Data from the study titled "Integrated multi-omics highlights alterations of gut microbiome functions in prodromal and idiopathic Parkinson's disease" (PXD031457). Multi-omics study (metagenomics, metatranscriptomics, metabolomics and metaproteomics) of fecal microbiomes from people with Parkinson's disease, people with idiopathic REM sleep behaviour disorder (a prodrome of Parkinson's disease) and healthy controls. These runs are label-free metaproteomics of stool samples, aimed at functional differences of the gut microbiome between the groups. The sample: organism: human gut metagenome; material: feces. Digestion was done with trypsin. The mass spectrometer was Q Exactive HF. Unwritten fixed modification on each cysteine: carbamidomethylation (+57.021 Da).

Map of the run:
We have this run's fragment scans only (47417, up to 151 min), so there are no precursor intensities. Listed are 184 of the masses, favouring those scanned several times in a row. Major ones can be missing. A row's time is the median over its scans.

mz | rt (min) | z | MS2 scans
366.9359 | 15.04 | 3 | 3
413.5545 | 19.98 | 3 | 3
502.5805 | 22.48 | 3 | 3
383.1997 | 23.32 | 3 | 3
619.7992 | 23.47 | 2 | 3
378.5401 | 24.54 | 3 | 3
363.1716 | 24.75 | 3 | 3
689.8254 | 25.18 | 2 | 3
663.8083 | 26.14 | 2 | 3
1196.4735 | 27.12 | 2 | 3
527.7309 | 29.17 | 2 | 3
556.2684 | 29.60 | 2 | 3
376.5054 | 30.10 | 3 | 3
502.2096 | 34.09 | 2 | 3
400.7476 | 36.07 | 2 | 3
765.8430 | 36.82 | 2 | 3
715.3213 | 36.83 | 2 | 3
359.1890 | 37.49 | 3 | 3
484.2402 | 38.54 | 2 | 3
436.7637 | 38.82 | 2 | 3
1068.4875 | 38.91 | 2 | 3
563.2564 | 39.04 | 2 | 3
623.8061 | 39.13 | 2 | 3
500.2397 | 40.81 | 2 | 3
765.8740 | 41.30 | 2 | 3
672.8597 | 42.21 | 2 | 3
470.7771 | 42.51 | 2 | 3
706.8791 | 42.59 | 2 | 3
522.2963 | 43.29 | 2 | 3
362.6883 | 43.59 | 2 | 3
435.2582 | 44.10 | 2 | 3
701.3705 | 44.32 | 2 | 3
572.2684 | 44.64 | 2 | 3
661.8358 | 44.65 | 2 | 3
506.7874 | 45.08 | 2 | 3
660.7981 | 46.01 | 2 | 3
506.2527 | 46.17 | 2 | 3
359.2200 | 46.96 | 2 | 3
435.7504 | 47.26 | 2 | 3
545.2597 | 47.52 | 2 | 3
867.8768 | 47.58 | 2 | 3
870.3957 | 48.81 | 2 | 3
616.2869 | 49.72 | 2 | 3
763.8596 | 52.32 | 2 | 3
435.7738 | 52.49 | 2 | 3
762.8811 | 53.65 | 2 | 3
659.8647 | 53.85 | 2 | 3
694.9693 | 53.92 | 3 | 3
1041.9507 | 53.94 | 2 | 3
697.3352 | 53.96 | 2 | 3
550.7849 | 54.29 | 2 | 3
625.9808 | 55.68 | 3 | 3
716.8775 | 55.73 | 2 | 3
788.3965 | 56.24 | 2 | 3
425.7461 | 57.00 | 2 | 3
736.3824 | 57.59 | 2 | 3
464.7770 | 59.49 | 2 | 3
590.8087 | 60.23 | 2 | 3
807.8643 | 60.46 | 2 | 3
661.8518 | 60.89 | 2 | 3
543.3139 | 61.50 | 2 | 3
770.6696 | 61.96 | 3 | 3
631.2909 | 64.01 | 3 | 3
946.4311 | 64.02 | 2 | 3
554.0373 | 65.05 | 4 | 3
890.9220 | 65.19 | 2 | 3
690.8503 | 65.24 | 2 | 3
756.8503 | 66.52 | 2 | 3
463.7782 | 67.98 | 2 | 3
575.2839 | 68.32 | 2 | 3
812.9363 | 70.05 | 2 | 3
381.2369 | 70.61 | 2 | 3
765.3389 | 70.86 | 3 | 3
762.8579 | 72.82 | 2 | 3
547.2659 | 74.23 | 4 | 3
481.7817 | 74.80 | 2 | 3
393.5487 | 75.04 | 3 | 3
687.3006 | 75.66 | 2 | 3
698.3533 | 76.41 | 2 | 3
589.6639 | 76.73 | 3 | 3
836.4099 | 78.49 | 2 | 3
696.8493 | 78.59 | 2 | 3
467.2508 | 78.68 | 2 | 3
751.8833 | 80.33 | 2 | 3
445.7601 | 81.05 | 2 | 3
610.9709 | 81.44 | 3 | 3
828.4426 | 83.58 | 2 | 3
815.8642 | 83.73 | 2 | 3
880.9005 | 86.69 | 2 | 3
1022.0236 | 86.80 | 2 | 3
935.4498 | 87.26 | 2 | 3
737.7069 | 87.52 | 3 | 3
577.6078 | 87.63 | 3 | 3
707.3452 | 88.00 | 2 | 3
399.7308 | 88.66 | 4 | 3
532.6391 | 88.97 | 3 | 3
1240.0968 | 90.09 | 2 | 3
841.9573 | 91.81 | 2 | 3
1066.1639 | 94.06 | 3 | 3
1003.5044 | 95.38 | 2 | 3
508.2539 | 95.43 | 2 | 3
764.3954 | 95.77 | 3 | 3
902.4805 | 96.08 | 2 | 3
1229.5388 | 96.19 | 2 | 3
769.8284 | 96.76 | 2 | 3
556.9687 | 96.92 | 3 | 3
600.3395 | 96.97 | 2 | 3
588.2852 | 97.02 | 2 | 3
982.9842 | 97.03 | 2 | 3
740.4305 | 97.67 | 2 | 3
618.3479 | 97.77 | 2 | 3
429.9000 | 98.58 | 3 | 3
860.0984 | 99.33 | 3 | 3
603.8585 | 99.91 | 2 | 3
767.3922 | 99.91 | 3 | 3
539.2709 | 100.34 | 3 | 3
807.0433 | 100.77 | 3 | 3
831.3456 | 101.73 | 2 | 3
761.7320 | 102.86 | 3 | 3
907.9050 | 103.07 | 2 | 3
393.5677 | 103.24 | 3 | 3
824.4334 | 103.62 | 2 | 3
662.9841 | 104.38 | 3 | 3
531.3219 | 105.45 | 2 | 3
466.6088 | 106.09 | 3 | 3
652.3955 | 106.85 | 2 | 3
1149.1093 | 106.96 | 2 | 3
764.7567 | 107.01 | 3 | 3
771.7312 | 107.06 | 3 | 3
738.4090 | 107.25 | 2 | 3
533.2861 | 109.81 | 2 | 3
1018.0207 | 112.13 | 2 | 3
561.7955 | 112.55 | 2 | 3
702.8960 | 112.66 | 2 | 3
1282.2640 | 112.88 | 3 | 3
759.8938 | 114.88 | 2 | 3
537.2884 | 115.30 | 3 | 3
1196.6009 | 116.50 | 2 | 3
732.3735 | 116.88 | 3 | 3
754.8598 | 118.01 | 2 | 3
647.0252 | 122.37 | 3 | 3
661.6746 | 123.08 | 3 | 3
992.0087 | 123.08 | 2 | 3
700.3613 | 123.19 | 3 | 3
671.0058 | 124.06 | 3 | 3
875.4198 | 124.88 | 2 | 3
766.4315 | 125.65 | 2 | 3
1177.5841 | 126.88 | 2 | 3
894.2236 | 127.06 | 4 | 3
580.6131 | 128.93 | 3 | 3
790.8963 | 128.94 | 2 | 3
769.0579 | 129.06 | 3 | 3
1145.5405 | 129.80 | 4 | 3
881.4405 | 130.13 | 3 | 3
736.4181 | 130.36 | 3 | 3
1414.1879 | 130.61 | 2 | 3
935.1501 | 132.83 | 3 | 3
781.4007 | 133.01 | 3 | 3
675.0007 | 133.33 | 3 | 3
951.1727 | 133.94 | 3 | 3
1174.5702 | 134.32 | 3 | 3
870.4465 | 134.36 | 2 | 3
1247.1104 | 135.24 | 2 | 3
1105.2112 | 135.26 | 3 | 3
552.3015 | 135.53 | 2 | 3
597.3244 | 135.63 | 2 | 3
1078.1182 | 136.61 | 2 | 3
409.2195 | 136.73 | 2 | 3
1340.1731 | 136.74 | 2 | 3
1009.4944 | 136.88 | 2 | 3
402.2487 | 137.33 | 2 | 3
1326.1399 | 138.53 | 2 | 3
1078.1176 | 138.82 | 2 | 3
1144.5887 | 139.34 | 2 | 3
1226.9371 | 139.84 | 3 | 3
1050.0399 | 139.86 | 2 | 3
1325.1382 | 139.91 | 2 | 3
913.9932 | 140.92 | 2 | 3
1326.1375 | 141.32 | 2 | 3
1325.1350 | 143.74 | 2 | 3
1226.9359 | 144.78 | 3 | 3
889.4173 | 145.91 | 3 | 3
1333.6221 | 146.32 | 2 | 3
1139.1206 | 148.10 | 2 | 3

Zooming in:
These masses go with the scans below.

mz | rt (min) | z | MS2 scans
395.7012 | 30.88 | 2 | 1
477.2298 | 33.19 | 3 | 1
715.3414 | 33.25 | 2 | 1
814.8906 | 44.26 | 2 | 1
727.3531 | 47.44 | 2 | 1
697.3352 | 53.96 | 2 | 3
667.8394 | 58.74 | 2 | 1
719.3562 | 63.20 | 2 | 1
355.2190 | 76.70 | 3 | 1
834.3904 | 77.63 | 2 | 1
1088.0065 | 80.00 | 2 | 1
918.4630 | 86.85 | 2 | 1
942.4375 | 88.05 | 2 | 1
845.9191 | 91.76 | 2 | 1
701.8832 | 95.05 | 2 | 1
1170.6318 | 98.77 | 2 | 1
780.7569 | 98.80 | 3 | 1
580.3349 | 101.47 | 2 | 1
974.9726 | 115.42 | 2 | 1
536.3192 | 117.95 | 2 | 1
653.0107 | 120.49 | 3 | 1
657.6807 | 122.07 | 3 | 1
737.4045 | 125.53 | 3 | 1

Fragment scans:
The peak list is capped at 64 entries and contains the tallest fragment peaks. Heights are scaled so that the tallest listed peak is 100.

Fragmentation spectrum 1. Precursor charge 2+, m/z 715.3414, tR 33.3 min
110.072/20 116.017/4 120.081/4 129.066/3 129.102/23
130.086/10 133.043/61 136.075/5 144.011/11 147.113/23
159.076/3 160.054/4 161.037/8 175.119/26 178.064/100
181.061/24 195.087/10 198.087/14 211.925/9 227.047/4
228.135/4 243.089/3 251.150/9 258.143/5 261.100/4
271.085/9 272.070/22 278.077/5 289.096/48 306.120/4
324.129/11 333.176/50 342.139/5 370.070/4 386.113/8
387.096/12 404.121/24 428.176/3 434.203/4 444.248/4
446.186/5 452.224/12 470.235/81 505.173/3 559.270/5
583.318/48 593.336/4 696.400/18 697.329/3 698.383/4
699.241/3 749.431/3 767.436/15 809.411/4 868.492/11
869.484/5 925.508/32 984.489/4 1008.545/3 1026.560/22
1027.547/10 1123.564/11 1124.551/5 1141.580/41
What each peak is:
y1: 147.113
y3: 333.176
y4: 470.235
y5: 583.318
y6: 696.400
y7: 767.436
y8: 868.492
y9: 925.508
y10: 1026.560
y11: 1141.580
b2: 289.096
b3: 404.121
b4: 505.173
y1-H2O: 129.102
y1-NH3: 130.086
y2-H2O: 258.143
y4-H2O: 452.224
y7-H2O: 749.431
y10-H2O: 1008.545
y11-H2O: 1123.564
y11-NH3: 1124.551
b2-H2O: 271.085
b2-NH3: 272.070
b3-H2O: 386.113
b3-NH3: 387.096
a1: 133.043
a2: 261.100
internal-TG: 159.076
internal-HG: 195.087
internal-IH: 251.150
internal-HGE-H2O: 306.120
internal-HGE: 324.129
Imm-H: 110.072
First choice: CQDTGTAIIHGEK
Assignment confidence: 99%
Alternatives: none

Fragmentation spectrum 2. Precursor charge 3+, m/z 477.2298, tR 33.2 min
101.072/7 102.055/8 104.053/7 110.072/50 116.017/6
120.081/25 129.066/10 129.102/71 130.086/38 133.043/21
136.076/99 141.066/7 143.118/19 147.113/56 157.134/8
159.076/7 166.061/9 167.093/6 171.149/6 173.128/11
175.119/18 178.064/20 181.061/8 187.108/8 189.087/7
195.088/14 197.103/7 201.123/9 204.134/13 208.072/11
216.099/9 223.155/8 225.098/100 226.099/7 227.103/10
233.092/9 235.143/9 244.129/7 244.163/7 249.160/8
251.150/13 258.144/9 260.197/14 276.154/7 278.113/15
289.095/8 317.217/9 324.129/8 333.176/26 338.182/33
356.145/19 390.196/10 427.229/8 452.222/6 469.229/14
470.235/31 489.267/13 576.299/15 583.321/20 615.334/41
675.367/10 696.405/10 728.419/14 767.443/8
The same neutral mass as scan 1, at another charge and at about the same time. Recurring here: that scan's b2, y1, y3, y4, y5, y6 and y7.
What each peak is:
y1: 147.113
y2: 276.154
y3: 333.176
y3 2+: 167.093
y4: 470.235
y5: 583.321
y6: 696.405
y7: 767.443
b2: 289.095
y1-H2O: 129.102
y1-NH3: 130.086
y2-H2O: 258.144
y4-H2O: 452.222
a1: 133.043
internal-HGE: 324.129
Imm-Q: 101.072
Imm-E: 102.055
Imm-H: 110.072
First choice: CQDTGTAIIHGEK
Assignment confidence: 99%
Alternatives: none

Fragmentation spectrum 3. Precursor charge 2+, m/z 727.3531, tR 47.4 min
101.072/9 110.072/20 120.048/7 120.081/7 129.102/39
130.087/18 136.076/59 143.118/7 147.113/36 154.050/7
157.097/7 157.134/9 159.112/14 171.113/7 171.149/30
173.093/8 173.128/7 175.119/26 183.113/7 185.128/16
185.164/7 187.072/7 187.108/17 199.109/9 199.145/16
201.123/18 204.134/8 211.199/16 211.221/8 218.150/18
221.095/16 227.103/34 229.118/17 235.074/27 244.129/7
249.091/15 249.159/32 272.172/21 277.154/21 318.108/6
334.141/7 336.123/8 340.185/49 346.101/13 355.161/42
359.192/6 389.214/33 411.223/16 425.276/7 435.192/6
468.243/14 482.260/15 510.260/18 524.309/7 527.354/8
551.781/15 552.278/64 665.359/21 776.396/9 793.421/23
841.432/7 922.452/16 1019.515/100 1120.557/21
What each peak is:
y1: 147.113
y2: 218.150
y4: 389.214
y5: 552.278
y6: 665.359
y7: 793.421
y8: 922.452
y9: 1019.515
y9 2+: 510.260
y10: 1120.557
b2: 187.108
b3: 334.141
b4: 435.192
y1-H2O: 129.102
y1-NH3: 130.087
y2-NH3: 201.123
y7-NH3: 776.396
y10-H2O 2+: 551.781
b5-CH4SO: 468.243
a2: 159.112
internal-TP-CO: 171.113
internal-TP: 199.109
internal-M[Oxidation]T-CO: 221.095
internal-PE: 227.103
internal-SM[Oxidation]: 235.074
internal-M[Oxidation]T: 249.091
internal-IY-CO: 249.159
internal-IY: 277.154
internal-SM[Oxidation]T: 336.123
internal-PEQ: 355.161
Imm-Q: 101.072
Imm-Y: 136.076
First choice: VSM[Oxidation]TPEQIYGNAK
Assignment confidence: 99%
Alternatives: none

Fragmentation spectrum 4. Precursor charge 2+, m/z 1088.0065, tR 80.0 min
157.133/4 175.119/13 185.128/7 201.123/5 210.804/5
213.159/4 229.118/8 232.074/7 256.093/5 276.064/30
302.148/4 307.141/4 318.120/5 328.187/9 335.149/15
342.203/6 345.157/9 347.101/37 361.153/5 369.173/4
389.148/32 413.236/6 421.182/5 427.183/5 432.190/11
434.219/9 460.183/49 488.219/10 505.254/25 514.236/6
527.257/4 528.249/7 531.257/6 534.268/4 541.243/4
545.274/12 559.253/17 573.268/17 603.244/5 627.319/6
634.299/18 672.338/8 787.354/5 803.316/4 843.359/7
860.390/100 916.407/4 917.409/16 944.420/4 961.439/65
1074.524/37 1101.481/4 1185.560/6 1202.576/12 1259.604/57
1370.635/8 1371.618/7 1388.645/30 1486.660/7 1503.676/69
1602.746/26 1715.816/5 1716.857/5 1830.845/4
What each peak is:
y1: 175.119
y2: 335.149
y3: 434.219
y4: 505.254
y5: 634.299
y7: 860.390
y8: 961.439
y9: 1074.524
y10: 1202.576
y11: 1259.604
y12: 1388.645
y13: 1503.676
y14: 1602.746
y15: 1715.816
y16: 1830.845
b2: 185.128
b3: 345.157
b4: 460.183
b5: 573.268
b6: 672.338
b7: 787.354
b8: 916.407
b10: 1101.481
y2-NH3: 318.120
y4-NH3: 488.219
y7-NH3: 843.359
y8-NH3: 944.420
y10-NH3: 1185.560
y12-H2O: 1370.635
y12-NH3: 1371.618
y13-NH3: 1486.660
a2: 157.133
a4: 432.190
a5: 545.274
internal-DL-CO: 201.123
internal-LV: 213.159
internal-DL: 229.118
internal-AC: 232.074
internal-CD: 276.064
internal-DLV: 328.187
internal-ACD: 347.101
internal-CDL: 389.148
internal-PEEA: 427.183
First choice: IACDLVDEGQITPEEAVCR
Assignment confidence: 99%
Alternatives: none

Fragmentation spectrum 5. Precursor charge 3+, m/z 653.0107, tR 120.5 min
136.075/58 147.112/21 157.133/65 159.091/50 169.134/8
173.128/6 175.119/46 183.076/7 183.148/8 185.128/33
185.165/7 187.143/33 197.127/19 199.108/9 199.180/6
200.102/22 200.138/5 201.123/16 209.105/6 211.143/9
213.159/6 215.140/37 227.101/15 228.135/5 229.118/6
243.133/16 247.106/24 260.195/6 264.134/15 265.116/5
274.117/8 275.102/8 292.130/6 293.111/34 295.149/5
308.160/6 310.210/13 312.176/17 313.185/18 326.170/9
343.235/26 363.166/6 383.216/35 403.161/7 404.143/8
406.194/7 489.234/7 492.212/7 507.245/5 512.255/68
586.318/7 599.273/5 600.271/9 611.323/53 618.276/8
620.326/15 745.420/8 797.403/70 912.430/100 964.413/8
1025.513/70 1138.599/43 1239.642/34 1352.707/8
What each peak is:
y1: 175.119
y2: 312.176
y3: 383.216
y4: 512.255
y5: 611.323
y6: 797.403
y7: 912.430
y8: 1025.513
y9: 1138.599
y10: 1239.642
y10 2+: 620.326
b2: 185.128
b3: 313.185
y2-NH3: 295.149
a2: 157.133
internal-LT-CO: 187.143
internal-LT-H2O: 197.127
internal-AQ: 200.102
internal-LD-CO: 201.123
internal-AH: 209.105
internal-LT: 215.140
internal-LD: 229.118
internal-EL: 243.133
internal-QY-CO: 264.134
internal-YE-CO: 265.116
internal-YE-H2O: 275.102
internal-QY: 292.130
internal-YE: 293.111
internal-AQY: 363.166
internal-YEL: 406.194
internal-YELT: 507.245
Imm-Y: 136.075
Imm-W: 159.091
First choice: LAQYELTLLDWVEAHR
Assignment confidence: 99%
Alternatives: none

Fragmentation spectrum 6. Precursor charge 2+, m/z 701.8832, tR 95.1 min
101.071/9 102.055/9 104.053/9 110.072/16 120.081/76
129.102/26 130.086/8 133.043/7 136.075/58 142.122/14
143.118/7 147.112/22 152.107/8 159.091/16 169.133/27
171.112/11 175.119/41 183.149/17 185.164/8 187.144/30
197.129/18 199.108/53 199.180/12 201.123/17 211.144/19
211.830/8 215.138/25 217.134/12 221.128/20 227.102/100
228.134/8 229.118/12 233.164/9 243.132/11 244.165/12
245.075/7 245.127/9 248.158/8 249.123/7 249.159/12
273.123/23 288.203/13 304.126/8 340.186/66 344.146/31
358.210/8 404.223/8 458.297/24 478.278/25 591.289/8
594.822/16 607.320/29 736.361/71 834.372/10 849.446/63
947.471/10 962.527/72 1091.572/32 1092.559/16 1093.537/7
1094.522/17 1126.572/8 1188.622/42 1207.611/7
What each peak is:
y1: 175.119
y4: 478.278
y5: 607.320
y6: 736.361
y7: 849.446
y8: 962.527
y9: 1091.572
y10: 1188.622
y10 2+: 594.822
b2: 215.138
b2-H2O: 197.129
a2: 187.144
internal-PEL: 340.186
Imm-E: 102.055
Imm-F: 120.081
First choice: LTPELIEEGFVR
Assignment confidence: 98%
Alternatives: none

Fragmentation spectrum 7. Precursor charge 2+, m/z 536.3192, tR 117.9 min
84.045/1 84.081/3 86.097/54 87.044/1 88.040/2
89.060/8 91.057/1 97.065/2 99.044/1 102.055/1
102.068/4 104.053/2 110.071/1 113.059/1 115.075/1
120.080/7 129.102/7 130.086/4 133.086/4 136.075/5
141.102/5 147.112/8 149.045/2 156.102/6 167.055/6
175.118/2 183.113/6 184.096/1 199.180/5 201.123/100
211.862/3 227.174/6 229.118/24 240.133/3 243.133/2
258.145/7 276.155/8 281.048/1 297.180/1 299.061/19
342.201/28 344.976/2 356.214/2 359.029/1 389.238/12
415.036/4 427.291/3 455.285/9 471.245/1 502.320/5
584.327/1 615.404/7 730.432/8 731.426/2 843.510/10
What each peak is:
y1: 147.112
y2: 276.155
y3: 389.238
y4: 502.320
y5: 615.404
y6: 730.432
y7: 843.510
b2: 229.118
b3: 342.201
y1-H2O: 129.102
y1-NH3: 130.086
y2-H2O: 258.145
a1: 88.040
a2: 201.123
internal-IL-CO: 199.180
internal-IL: 227.174
internal-LE: 243.133
internal-LLE: 356.214
internal-ILDL: 455.285
Imm-E-H2O: 84.045
Imm-K-NH3: 84.081
Imm-L/I: 86.097
Imm-E: 102.055
First choice: DILDLLLEK
Assignment confidence: 99%
Alternatives: none

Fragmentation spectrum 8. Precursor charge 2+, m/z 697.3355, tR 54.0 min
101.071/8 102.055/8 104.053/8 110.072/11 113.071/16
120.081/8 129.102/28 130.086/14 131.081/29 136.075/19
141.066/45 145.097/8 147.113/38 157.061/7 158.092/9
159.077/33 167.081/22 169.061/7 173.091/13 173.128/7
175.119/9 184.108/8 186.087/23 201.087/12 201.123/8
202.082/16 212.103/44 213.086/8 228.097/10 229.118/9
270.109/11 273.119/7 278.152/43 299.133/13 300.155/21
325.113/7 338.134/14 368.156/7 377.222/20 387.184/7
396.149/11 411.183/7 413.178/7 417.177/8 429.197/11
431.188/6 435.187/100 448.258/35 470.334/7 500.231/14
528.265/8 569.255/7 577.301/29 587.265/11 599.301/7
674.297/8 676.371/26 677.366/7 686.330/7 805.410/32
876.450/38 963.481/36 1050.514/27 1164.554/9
What each peak is:
y1: 147.113
y2: 278.152
y3: 377.222
y4: 448.258
y5: 577.301
y6: 676.371
y7: 805.410
y8: 876.450
y9: 963.481
y10: 1050.514
y11: 1164.554
b2: 159.077
b5: 431.188
y1-H2O: 129.102
y1-NH3: 130.086
b2-H2O: 141.066
b3-H2O: 212.103
b5-H2O: 413.178
a2: 131.081
internal-TA-CO: 145.097
internal-AN-CO: 158.092
internal-TA: 173.091
internal-AN: 186.087
internal-AE: 201.087
internal-EV-CO: 201.123
internal-NS: 202.082
internal-EV: 229.118
internal-ANS: 273.119
internal-AEV: 300.155
internal-AEVE: 429.197
Imm-E: 102.055
Imm-M: 104.053
First choice: GTANSSAEVEAVMK
Assignment confidence: 99%
Alternatives: none

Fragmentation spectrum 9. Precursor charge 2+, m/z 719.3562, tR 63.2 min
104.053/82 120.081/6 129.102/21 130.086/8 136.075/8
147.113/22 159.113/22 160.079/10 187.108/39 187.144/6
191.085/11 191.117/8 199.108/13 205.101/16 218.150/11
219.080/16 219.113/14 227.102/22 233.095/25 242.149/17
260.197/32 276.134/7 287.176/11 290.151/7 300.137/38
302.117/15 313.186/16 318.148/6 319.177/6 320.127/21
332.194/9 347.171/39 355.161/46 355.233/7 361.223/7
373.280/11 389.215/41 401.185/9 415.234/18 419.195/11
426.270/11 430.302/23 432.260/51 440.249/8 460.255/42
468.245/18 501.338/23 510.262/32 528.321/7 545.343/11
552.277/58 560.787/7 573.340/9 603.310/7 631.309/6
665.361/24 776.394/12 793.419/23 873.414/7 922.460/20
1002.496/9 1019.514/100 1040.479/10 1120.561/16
Against scan 3, this peptide measures about 15.99 Da lighter. Recurring here: that scan's y4, y5, y6, y7, y8, y9, y9 2+ and y10. Shifted by that mass: that scan's b3 to 318.148, b4 to 419.195.
What each peak is:
y1: 147.113
y2: 218.150
y3: 332.194
y4: 389.215
y5: 552.277
y6: 665.361
y7: 793.419
y8: 922.460
y9: 1019.514
y9 2+: 510.262
y10: 1120.561
y10 2+: 560.787
b2: 187.108
b3: 318.148
b4: 419.195
y1-H2O: 129.102
y1-NH3: 130.086
y7-NH3: 776.394
y9-NH3: 1002.496
b3-H2O: 300.137
b4-H2O: 401.185
a2: 159.113
a3: 290.151
internal-SM-CO: 191.085
internal-TP: 199.108
internal-MT-CO: 205.101
internal-SM: 219.080
internal-PE: 227.102
internal-MT: 233.095
internal-QI: 242.149
internal-SMT-H2O: 302.117
internal-SMT: 320.127
internal-PEQ: 355.161
internal-PEQI: 468.245
internal-PEQIY: 631.309
Imm-M: 104.053
Imm-Y: 136.075
First choice: VSMTPEQIYGNAK
Assignment confidence: 99%
Alternatives: none

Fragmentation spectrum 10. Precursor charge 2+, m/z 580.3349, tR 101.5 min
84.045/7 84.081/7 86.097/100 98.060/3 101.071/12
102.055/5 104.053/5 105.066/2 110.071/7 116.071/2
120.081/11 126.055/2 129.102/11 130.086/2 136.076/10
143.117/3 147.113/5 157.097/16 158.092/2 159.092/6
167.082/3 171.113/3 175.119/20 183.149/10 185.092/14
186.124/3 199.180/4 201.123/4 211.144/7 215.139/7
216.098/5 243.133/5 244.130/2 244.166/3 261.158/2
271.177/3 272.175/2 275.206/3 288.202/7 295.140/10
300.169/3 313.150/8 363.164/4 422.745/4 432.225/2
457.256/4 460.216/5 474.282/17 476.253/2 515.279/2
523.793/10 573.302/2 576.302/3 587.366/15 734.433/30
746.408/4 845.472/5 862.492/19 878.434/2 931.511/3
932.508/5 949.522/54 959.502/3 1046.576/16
What each peak is:
y1: 175.119
y2: 288.202
y3: 474.282
y4: 587.366
y5: 734.433
y6: 862.492
y7: 949.522
y8: 1046.576
y8 2+: 523.793
b2: 211.144
b5: 573.302
y1-NH3: 158.092
y2-NH3: 271.177
y3-NH3: 457.256
y6-NH3: 845.472
y7-H2O: 931.511
y8-NH3 2+: 515.279
a2: 183.149
internal-PS-CO: 157.097
internal-PS-H2O: 167.082
internal-PS: 185.092
internal-SQ: 216.098
internal-FL: 261.158
internal-LW-CO: 272.175
internal-PSQ-H2O: 295.140
internal-LW: 300.169
internal-PSQ: 313.150
internal-SQF: 363.164
internal-PSQF: 460.216
Imm-Q-NH3: 84.045
Imm-L/I: 86.097
Imm-Q: 101.071
Imm-F: 120.081
Imm-W: 159.092
First choice: IPSQFLWIR
Assignment confidence: 99%
Alternatives: none

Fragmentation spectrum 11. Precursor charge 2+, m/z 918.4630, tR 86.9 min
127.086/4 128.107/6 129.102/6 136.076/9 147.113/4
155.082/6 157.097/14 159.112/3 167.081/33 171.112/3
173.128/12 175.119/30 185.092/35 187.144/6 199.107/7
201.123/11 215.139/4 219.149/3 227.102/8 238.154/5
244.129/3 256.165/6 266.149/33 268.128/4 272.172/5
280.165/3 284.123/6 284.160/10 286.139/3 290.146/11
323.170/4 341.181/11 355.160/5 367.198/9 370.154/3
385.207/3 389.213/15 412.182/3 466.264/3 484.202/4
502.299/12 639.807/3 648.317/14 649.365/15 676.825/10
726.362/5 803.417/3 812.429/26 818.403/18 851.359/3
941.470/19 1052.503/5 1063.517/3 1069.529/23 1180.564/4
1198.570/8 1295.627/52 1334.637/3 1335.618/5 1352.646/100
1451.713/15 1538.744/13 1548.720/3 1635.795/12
What each peak is:
y1: 175.119
y2: 290.146
y3: 389.213
y4: 502.299
y5: 649.365
y6: 812.429
y7: 941.470
y8: 1069.529
y9: 1198.570
y10: 1295.627
y10 2+: 648.317
y11: 1352.646
y11 2+: 676.825
y12: 1451.713
y12 2+: 726.362
y13: 1538.744
y14: 1635.795
y14 2+: 818.403
b2: 201.123
b4: 385.207
y8-NH3: 1052.503
y9-H2O: 1180.564
y10-NH3 2+: 639.807
y11-NH3: 1335.618
b3-H2O: 280.165
b4-H2O: 367.198
b5-H2O: 466.264
a2: 173.128
internal-GP-CO: 127.086
internal-VG-CO: 129.102
internal-GP: 155.082
internal-VG: 157.097
internal-PS-H2O: 167.081
internal-TP-CO: 171.112
internal-PS: 185.092
internal-TP: 199.107
internal-PE: 227.102
internal-SVG: 244.129
internal-PSV-H2O: 266.149
internal-TPS-H2O: 268.128
internal-GPE: 284.123
internal-PSV: 284.160
internal-TPS: 286.139
internal-PSVG: 341.181
internal-PEQ: 355.160
internal-GPEQ: 412.182
internal-PEQE: 484.202
Imm-Y: 136.076
First choice: VTPSVGPEQEYFIVDR
Assignment confidence: 99%
Alternatives: none

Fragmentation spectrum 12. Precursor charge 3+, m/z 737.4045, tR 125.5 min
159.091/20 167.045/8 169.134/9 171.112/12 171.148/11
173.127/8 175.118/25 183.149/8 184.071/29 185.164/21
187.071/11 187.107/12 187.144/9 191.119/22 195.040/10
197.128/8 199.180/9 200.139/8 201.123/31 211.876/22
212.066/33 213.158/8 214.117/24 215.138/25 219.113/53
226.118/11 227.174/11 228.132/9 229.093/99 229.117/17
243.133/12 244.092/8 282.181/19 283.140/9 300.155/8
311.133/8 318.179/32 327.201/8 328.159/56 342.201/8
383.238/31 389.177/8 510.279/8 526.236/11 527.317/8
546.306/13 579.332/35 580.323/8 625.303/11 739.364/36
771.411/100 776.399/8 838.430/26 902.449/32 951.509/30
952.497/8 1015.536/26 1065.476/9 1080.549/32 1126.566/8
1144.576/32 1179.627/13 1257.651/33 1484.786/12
What each peak is:
y3: 383.238
y4: 546.306
y6: 771.411
y7: 902.449
y8: 1015.536
y9: 1144.576
y10: 1257.651
y12: 1484.786
b2: 229.093
b3: 328.159
y9-H2O: 1126.566
b2-NH3: 212.066
b3-NH3: 311.133
internal-LVN: 327.201
internal-PQY: 389.177
internal-PQYH: 526.236
internal-PQYHV: 625.303
First choice: NNVVSLVNLLELMPQYHVK
Assignment confidence: 99%
Alternatives: none

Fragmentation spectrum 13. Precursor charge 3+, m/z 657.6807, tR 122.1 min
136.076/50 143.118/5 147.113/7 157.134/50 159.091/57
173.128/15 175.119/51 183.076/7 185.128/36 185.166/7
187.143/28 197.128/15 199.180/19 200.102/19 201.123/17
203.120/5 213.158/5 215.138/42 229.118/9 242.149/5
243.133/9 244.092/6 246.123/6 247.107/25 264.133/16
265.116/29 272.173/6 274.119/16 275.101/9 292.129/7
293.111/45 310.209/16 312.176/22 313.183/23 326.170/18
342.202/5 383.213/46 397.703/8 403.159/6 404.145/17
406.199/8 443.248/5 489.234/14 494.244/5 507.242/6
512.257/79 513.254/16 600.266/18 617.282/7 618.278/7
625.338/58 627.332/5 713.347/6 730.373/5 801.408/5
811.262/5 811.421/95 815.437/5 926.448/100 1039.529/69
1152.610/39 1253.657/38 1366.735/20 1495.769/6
What each peak is: none
First choice: none found

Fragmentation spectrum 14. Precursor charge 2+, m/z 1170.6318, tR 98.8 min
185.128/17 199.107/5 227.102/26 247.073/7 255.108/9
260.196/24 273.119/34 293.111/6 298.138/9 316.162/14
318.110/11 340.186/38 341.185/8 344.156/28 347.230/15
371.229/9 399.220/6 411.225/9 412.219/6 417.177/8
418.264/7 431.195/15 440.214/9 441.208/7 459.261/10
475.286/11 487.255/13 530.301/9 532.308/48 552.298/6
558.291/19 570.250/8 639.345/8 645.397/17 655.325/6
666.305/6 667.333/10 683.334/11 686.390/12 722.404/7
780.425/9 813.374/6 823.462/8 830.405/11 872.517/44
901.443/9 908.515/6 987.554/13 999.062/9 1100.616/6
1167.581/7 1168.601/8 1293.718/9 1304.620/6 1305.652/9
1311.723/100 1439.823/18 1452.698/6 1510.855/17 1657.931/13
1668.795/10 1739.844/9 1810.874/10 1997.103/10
What each peak is:
y2: 260.196
y3: 347.230
y4: 418.264
y5: 475.286
y6: 532.308
y7: 645.397
y10: 872.517
y11: 987.554
y12: 1100.616
y14: 1311.723
y15: 1439.823
y16: 1510.855
y17: 1657.931
y20: 1997.103
y20 2+: 999.062
b3: 273.119
b4: 344.156
b5: 441.208
b6: 570.250
b7: 683.334
b8: 830.405
b9: 901.443
y14-H2O: 1293.718
b3-H2O: 255.108
b7-NH3: 666.305
b8-NH3: 813.374
a4: 316.162
internal-PE-CO: 199.107
internal-PE: 227.102
internal-APE: 298.138
internal-PEL: 340.186
internal-APEL: 411.225
internal-PNID: 440.214
internal-PELF: 487.255
internal-PELFA: 558.291
internal-PELFAK: 686.390
First choice: ASNAPELFAKPNIDGGLIGGASLK
Assignment confidence: 99%
Alternatives: none

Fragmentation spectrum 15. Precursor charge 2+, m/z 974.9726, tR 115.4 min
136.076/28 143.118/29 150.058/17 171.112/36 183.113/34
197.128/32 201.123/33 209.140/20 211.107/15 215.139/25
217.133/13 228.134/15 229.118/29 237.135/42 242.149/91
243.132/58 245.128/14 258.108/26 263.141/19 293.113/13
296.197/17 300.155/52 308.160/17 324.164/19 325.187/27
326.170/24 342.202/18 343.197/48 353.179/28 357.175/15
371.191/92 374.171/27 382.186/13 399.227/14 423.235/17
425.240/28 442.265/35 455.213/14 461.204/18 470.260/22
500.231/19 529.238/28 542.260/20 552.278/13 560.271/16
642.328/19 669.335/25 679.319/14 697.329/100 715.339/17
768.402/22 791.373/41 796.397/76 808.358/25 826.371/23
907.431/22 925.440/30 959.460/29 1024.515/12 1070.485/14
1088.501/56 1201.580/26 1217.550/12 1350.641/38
What each peak is:
y1: 150.058
y2: 263.141
y6: 791.373
y11: 1350.641
b3: 242.149
b4: 371.191
b5: 470.260
y3-H2O: 374.171
y8-H2O: 959.460
y9-H2O: 1088.501
b4-H2O: 353.179
a4: 343.197
a5: 442.265
internal-GLE: 300.155
internal-VEP-H2O: 308.160
internal-SVH: 324.164
internal-VEP: 326.170
internal-LEV: 342.202
internal-SVHV: 423.235
internal-EVEP: 455.213
internal-PFES: 461.204
internal-HVYE: 529.238
internal-PFESV: 560.271
internal-PFESVH: 697.329
Imm-Y: 136.076
First choice: AGLEVEPFESVHVYELM
Assignment confidence: 90%
Alternatives: none

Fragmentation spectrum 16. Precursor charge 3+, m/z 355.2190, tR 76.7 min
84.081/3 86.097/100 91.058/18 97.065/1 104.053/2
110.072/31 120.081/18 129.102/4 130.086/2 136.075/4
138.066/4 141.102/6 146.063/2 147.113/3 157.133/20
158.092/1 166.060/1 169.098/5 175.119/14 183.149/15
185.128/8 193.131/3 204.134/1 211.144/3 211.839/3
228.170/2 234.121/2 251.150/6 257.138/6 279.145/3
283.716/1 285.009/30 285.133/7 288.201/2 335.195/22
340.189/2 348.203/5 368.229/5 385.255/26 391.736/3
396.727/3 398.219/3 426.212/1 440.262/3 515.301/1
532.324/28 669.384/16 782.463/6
What each peak is:
y1: 175.119
y2: 288.201
y3: 385.255
y3 2+: 193.131
y5: 669.384
y5 2+: 335.195
y6: 782.463
y6 2+: 391.736
y7 2+: 440.262
b2: 185.128
b5: 532.324
y1-NH3: 158.092
y3-NH3: 368.229
y4-NH3: 515.301
a2: 157.133
internal-AP-CO: 141.102
internal-AP: 169.098
internal-PI-CO: 183.149
internal-PI: 211.144
internal-IH: 251.150
internal-HF-CO: 257.138
internal-HF: 285.133
internal-PIH: 348.203
internal-IHF: 398.219
Imm-L/I: 86.097
Imm-H: 110.072
Imm-F: 120.081
First choice: IAPIHFPIR
Assignment confidence: 50%
Alternatives: IAPLHFPIR [50%]
The I/L forms fit the peaks equally well.

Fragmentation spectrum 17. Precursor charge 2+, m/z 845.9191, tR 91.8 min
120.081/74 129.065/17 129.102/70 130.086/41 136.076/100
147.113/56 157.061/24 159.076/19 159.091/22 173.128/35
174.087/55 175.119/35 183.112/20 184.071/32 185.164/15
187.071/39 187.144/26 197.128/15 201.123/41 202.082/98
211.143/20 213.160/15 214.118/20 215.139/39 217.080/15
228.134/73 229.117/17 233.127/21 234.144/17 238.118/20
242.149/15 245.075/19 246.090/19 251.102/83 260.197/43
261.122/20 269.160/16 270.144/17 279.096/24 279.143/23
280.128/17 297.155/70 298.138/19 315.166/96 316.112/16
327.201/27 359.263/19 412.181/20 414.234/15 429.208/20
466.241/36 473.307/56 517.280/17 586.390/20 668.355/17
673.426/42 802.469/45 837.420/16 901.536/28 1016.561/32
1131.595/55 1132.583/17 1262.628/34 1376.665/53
What each peak is:
y1: 147.113
y2: 260.197
y3: 359.263
y4: 473.307
y5: 586.390
y6: 673.426
y7: 802.469
y8: 901.536
y9: 1016.561
y10: 1131.595
y11: 1262.628
y12: 1376.665
b2: 202.082
b3: 315.166
b4: 429.208
y1-H2O: 129.102
y1-NH3: 130.086
b2-H2O: 184.071
b3-H2O: 297.155
b3-NH3: 298.138
b4-NH3: 412.181
a2: 174.087
internal-SI-CO: 173.128
internal-SI-H2O: 183.112
internal-VL-CO: 185.164
internal-SI: 201.123
internal-VL: 213.160
internal-NV: 214.118
internal-ES: 217.080
internal-IN: 228.134
internal-VE: 229.117
internal-NM: 246.090
internal-INV: 327.201
internal-SINV: 414.234
First choice: NSINMDDVESINVLK
Assignment confidence: 99%
Alternatives: none

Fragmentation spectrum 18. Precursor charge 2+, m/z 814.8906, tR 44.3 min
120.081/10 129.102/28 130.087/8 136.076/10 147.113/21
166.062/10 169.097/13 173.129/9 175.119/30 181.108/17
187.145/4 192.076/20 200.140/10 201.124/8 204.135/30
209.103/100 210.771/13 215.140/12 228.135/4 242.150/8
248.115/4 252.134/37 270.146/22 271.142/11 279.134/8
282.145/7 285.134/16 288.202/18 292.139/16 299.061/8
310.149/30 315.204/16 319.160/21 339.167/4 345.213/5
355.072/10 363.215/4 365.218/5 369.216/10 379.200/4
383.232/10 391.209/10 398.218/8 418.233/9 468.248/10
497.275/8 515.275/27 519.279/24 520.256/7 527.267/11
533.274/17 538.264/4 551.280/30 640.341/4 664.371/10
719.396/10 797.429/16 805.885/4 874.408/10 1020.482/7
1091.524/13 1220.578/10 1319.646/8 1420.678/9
What each peak is: none
First choice: unknown

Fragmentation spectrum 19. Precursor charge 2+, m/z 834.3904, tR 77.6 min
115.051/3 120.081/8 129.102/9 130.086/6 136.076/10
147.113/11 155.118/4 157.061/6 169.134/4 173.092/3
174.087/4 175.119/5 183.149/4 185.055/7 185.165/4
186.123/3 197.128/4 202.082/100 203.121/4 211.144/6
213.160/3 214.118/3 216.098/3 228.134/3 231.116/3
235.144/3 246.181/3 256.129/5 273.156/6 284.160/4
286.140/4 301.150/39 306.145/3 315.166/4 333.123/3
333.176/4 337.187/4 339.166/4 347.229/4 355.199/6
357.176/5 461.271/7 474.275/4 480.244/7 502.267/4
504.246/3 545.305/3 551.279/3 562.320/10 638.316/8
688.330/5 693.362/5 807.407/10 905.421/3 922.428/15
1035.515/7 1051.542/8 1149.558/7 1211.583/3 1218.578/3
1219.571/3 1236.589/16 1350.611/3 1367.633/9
What each peak is:
y1: 147.113
y2: 246.181
y3: 347.229
y4: 461.271
y5: 562.320
y6: 693.362
y7: 807.407
y8: 922.428
y9: 1035.515
y10: 1149.558
y11: 1236.589
y12: 1367.633
b2: 202.082
b3: 301.150
y1-H2O: 129.102
y1-NH3: 130.086
y11-H2O: 1218.578
y11-NH3: 1219.571
y12-NH3: 1350.611
b2-NH3: 185.055
a2: 174.087
a3: 273.156
internal-NV-CO: 186.123
internal-VM-CO: 203.121
internal-NV: 214.118
internal-TN: 216.098
internal-NL: 228.134
internal-VM: 231.116
internal-SNL: 315.166
internal-MSN: 333.123
First choice: SNVMSNLDNMTNTVK
Assignment confidence: 99%
Alternatives: none

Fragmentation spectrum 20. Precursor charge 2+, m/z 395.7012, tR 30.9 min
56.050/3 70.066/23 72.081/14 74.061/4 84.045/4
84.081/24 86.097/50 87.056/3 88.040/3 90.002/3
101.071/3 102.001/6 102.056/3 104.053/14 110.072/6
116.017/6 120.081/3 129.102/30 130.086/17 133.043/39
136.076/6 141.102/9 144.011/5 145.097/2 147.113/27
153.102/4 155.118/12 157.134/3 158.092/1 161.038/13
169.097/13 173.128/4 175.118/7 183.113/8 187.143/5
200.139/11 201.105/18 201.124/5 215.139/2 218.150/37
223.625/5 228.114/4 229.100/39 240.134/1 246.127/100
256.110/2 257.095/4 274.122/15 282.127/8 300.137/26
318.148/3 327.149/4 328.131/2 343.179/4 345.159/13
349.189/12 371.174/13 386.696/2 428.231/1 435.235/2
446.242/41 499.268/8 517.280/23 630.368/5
What each peak is:
y1: 147.113
y2: 218.150
y3: 349.189
y4: 446.242
y4 2+: 223.625
y5: 517.280
y6: 630.368
b2: 274.122
b3: 345.159
y1-H2O: 129.102
y1-NH3: 130.086
y2-H2O: 200.139
y2-NH3: 201.124
y4-H2O: 428.231
b2-H2O: 256.110
b3-H2O: 327.149
a1: 133.043
a2: 246.127
p-H2O 2+: 386.696
internal-AP-CO: 141.102
internal-AP: 169.097
internal-PM-CO: 201.105
internal-PM: 229.100
internal-APM: 300.137
internal-APMA: 371.174
Imm-P: 70.066
Imm-K-NH3: 84.081
Imm-L/I: 86.097
Imm-M: 104.053
First choice: CLAPMAK
Assignment confidence: 99%
Alternatives: none

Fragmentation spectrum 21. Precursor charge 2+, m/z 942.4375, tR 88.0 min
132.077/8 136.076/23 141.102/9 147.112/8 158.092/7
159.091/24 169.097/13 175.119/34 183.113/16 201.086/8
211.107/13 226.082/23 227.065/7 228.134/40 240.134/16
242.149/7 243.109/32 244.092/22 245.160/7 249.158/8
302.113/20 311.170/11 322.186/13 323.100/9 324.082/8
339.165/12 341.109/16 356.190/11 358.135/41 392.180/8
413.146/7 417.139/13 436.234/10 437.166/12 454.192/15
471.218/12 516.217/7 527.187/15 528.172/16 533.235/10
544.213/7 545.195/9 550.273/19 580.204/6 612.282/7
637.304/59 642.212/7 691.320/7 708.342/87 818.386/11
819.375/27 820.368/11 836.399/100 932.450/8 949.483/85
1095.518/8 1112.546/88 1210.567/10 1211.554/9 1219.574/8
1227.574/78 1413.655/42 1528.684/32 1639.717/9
What each peak is:
y1: 175.119
y2: 322.186
y3: 436.234
y4: 550.273
y5: 637.304
y6: 708.342
y7: 836.399
y8: 949.483
y9: 1112.546
y10: 1227.574
y11: 1413.655
y12: 1528.684
b2: 228.134
b3: 356.190
b4: 471.218
y1-NH3: 158.092
y6-NH3: 691.320
y7-H2O: 818.386
y7-NH3: 819.375
y8-NH3: 932.450
y9-NH3: 1095.518
y13-NH3: 1639.717
b2-NH3: 211.107
b3-NH3: 339.165
b4-NH3: 454.192
internal-LQ: 242.149
internal-NQ: 243.109
internal-QD: 244.092
internal-DW: 302.113
internal-NQD: 358.135
internal-DYL: 392.180
internal-DWD: 417.139
internal-NQDW: 544.213
internal-QDWD: 545.195
internal-DWDY: 580.204
Imm-Y: 136.076
Imm-W: 159.091
First choice: INQDWDYLQASNNFR
Assignment confidence: 99%
Alternatives: none

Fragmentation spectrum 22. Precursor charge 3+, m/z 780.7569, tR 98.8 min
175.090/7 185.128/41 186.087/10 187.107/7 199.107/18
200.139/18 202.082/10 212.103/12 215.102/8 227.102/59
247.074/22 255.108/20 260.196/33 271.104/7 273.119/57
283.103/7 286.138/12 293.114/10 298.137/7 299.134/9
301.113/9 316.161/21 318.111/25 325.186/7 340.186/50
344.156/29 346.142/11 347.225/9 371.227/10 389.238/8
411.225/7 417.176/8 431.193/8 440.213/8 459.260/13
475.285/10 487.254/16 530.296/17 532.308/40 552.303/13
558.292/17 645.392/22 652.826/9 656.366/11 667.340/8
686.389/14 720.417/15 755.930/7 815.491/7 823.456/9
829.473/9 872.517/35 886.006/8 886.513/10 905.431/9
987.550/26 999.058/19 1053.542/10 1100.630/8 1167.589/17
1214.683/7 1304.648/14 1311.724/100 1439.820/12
Same neutral mass as scan 14, in a different charge state and at about the same time. Recurring here: that scan's y6, y7, y10, y11, y12, y14, y15 and y20 2+.
What each peak is:
y2: 260.196
y3: 347.225
y5: 475.285
y6: 532.308
y7: 645.392
y9: 815.491
y10: 872.517
y11: 987.550
y12: 1100.630
y13: 1214.683
y14: 1311.724
y14 2+: 656.366
y15: 1439.820
y15 2+: 720.417
y16 2+: 755.930
y17 2+: 829.473
y18 2+: 886.006
y20 2+: 999.058
b3: 273.119
b4: 344.156
y8-NH3 2+: 371.227
b3-H2O: 255.108
a4: 316.161
internal-NA: 186.087
internal-PE-CO: 199.107
internal-AK: 200.139
internal-SN: 202.082
internal-PN: 212.103
internal-PE: 227.102
internal-IDG: 286.138
internal-APE: 298.137
internal-PNI: 325.186
internal-PEL: 340.186
internal-APEL: 411.225
internal-PNID: 440.213
internal-PELF: 487.254
internal-PELFA: 558.292
internal-PELFAK: 686.389
y18 2+ isotope: 886.513
First choice: ASNAPELFAKPNIDGGLIGGASLK
Assignment confidence: 99%
Alternatives: none

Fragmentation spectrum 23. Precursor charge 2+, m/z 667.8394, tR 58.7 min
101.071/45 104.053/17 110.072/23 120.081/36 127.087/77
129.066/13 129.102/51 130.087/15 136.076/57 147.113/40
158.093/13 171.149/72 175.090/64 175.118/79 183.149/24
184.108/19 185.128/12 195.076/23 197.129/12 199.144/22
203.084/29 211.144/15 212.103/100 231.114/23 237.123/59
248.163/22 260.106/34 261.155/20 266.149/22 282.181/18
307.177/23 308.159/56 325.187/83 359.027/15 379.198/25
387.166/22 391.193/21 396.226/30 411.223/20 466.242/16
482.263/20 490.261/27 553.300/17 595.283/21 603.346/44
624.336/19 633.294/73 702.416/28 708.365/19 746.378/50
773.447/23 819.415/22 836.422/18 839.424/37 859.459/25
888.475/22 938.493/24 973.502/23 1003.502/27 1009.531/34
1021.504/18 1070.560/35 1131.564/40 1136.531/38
What each peak is:
y1: 175.118
y6: 633.294
y7: 746.378
y8: 859.459
y9: 973.502
y10: 1070.560
y1-NH3: 158.093
a2: 237.123
Imm-Y: 136.076
First choice: TYPNLIGNESAR
Assignment confidence: 99%
Alternatives: none
Probably mixed in: NPLAVSQAAAYTK/2 at m/z 667.36, with y1 147.113, b2 212.103, b3 325.187, b4 396.226, y3 411.223, y4 482.263, y5 553.300, y6 624.336, y8 839.424, y9 938.493, y10 1009.531

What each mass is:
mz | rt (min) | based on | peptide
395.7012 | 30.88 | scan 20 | CLAPMAK
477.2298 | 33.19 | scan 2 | CQDTGTAIIHGEK
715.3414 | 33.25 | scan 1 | CQDTGTAIIHGEK
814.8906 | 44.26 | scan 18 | not assigned
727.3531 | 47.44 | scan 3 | VSM[Oxidation]TPEQIYGNAK
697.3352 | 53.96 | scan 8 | GTANSSAEVEAVMK
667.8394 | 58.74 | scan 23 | TYPNLIGNESAR
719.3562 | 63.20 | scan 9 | VSMTPEQIYGNAK
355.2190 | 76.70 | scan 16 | IAPIHFPIR (I or L uncertain)
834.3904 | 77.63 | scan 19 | SNVMSNLDNMTNTVK
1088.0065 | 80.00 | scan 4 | IACDLVDEGQITPEEAVCR
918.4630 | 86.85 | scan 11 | VTPSVGPEQEYFIVDR
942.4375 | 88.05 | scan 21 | INQDWDYLQASNNFR
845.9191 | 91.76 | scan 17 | NSINMDDVESINVLK
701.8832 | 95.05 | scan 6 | LTPELIEEGFVR
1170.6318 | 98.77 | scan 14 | ASNAPELFAKPNIDGGLIGGASLK
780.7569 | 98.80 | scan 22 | ASNAPELFAKPNIDGGLIGGASLK
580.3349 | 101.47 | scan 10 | IPSQFLWIR
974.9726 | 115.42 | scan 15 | AGLEVEPFESVHVYELM
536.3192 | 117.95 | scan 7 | DILDLLLEK
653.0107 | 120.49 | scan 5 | LAQYELTLLDWVEAHR
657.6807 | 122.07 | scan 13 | not assigned
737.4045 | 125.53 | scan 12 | NNVVSLVNLLELMPQYHVK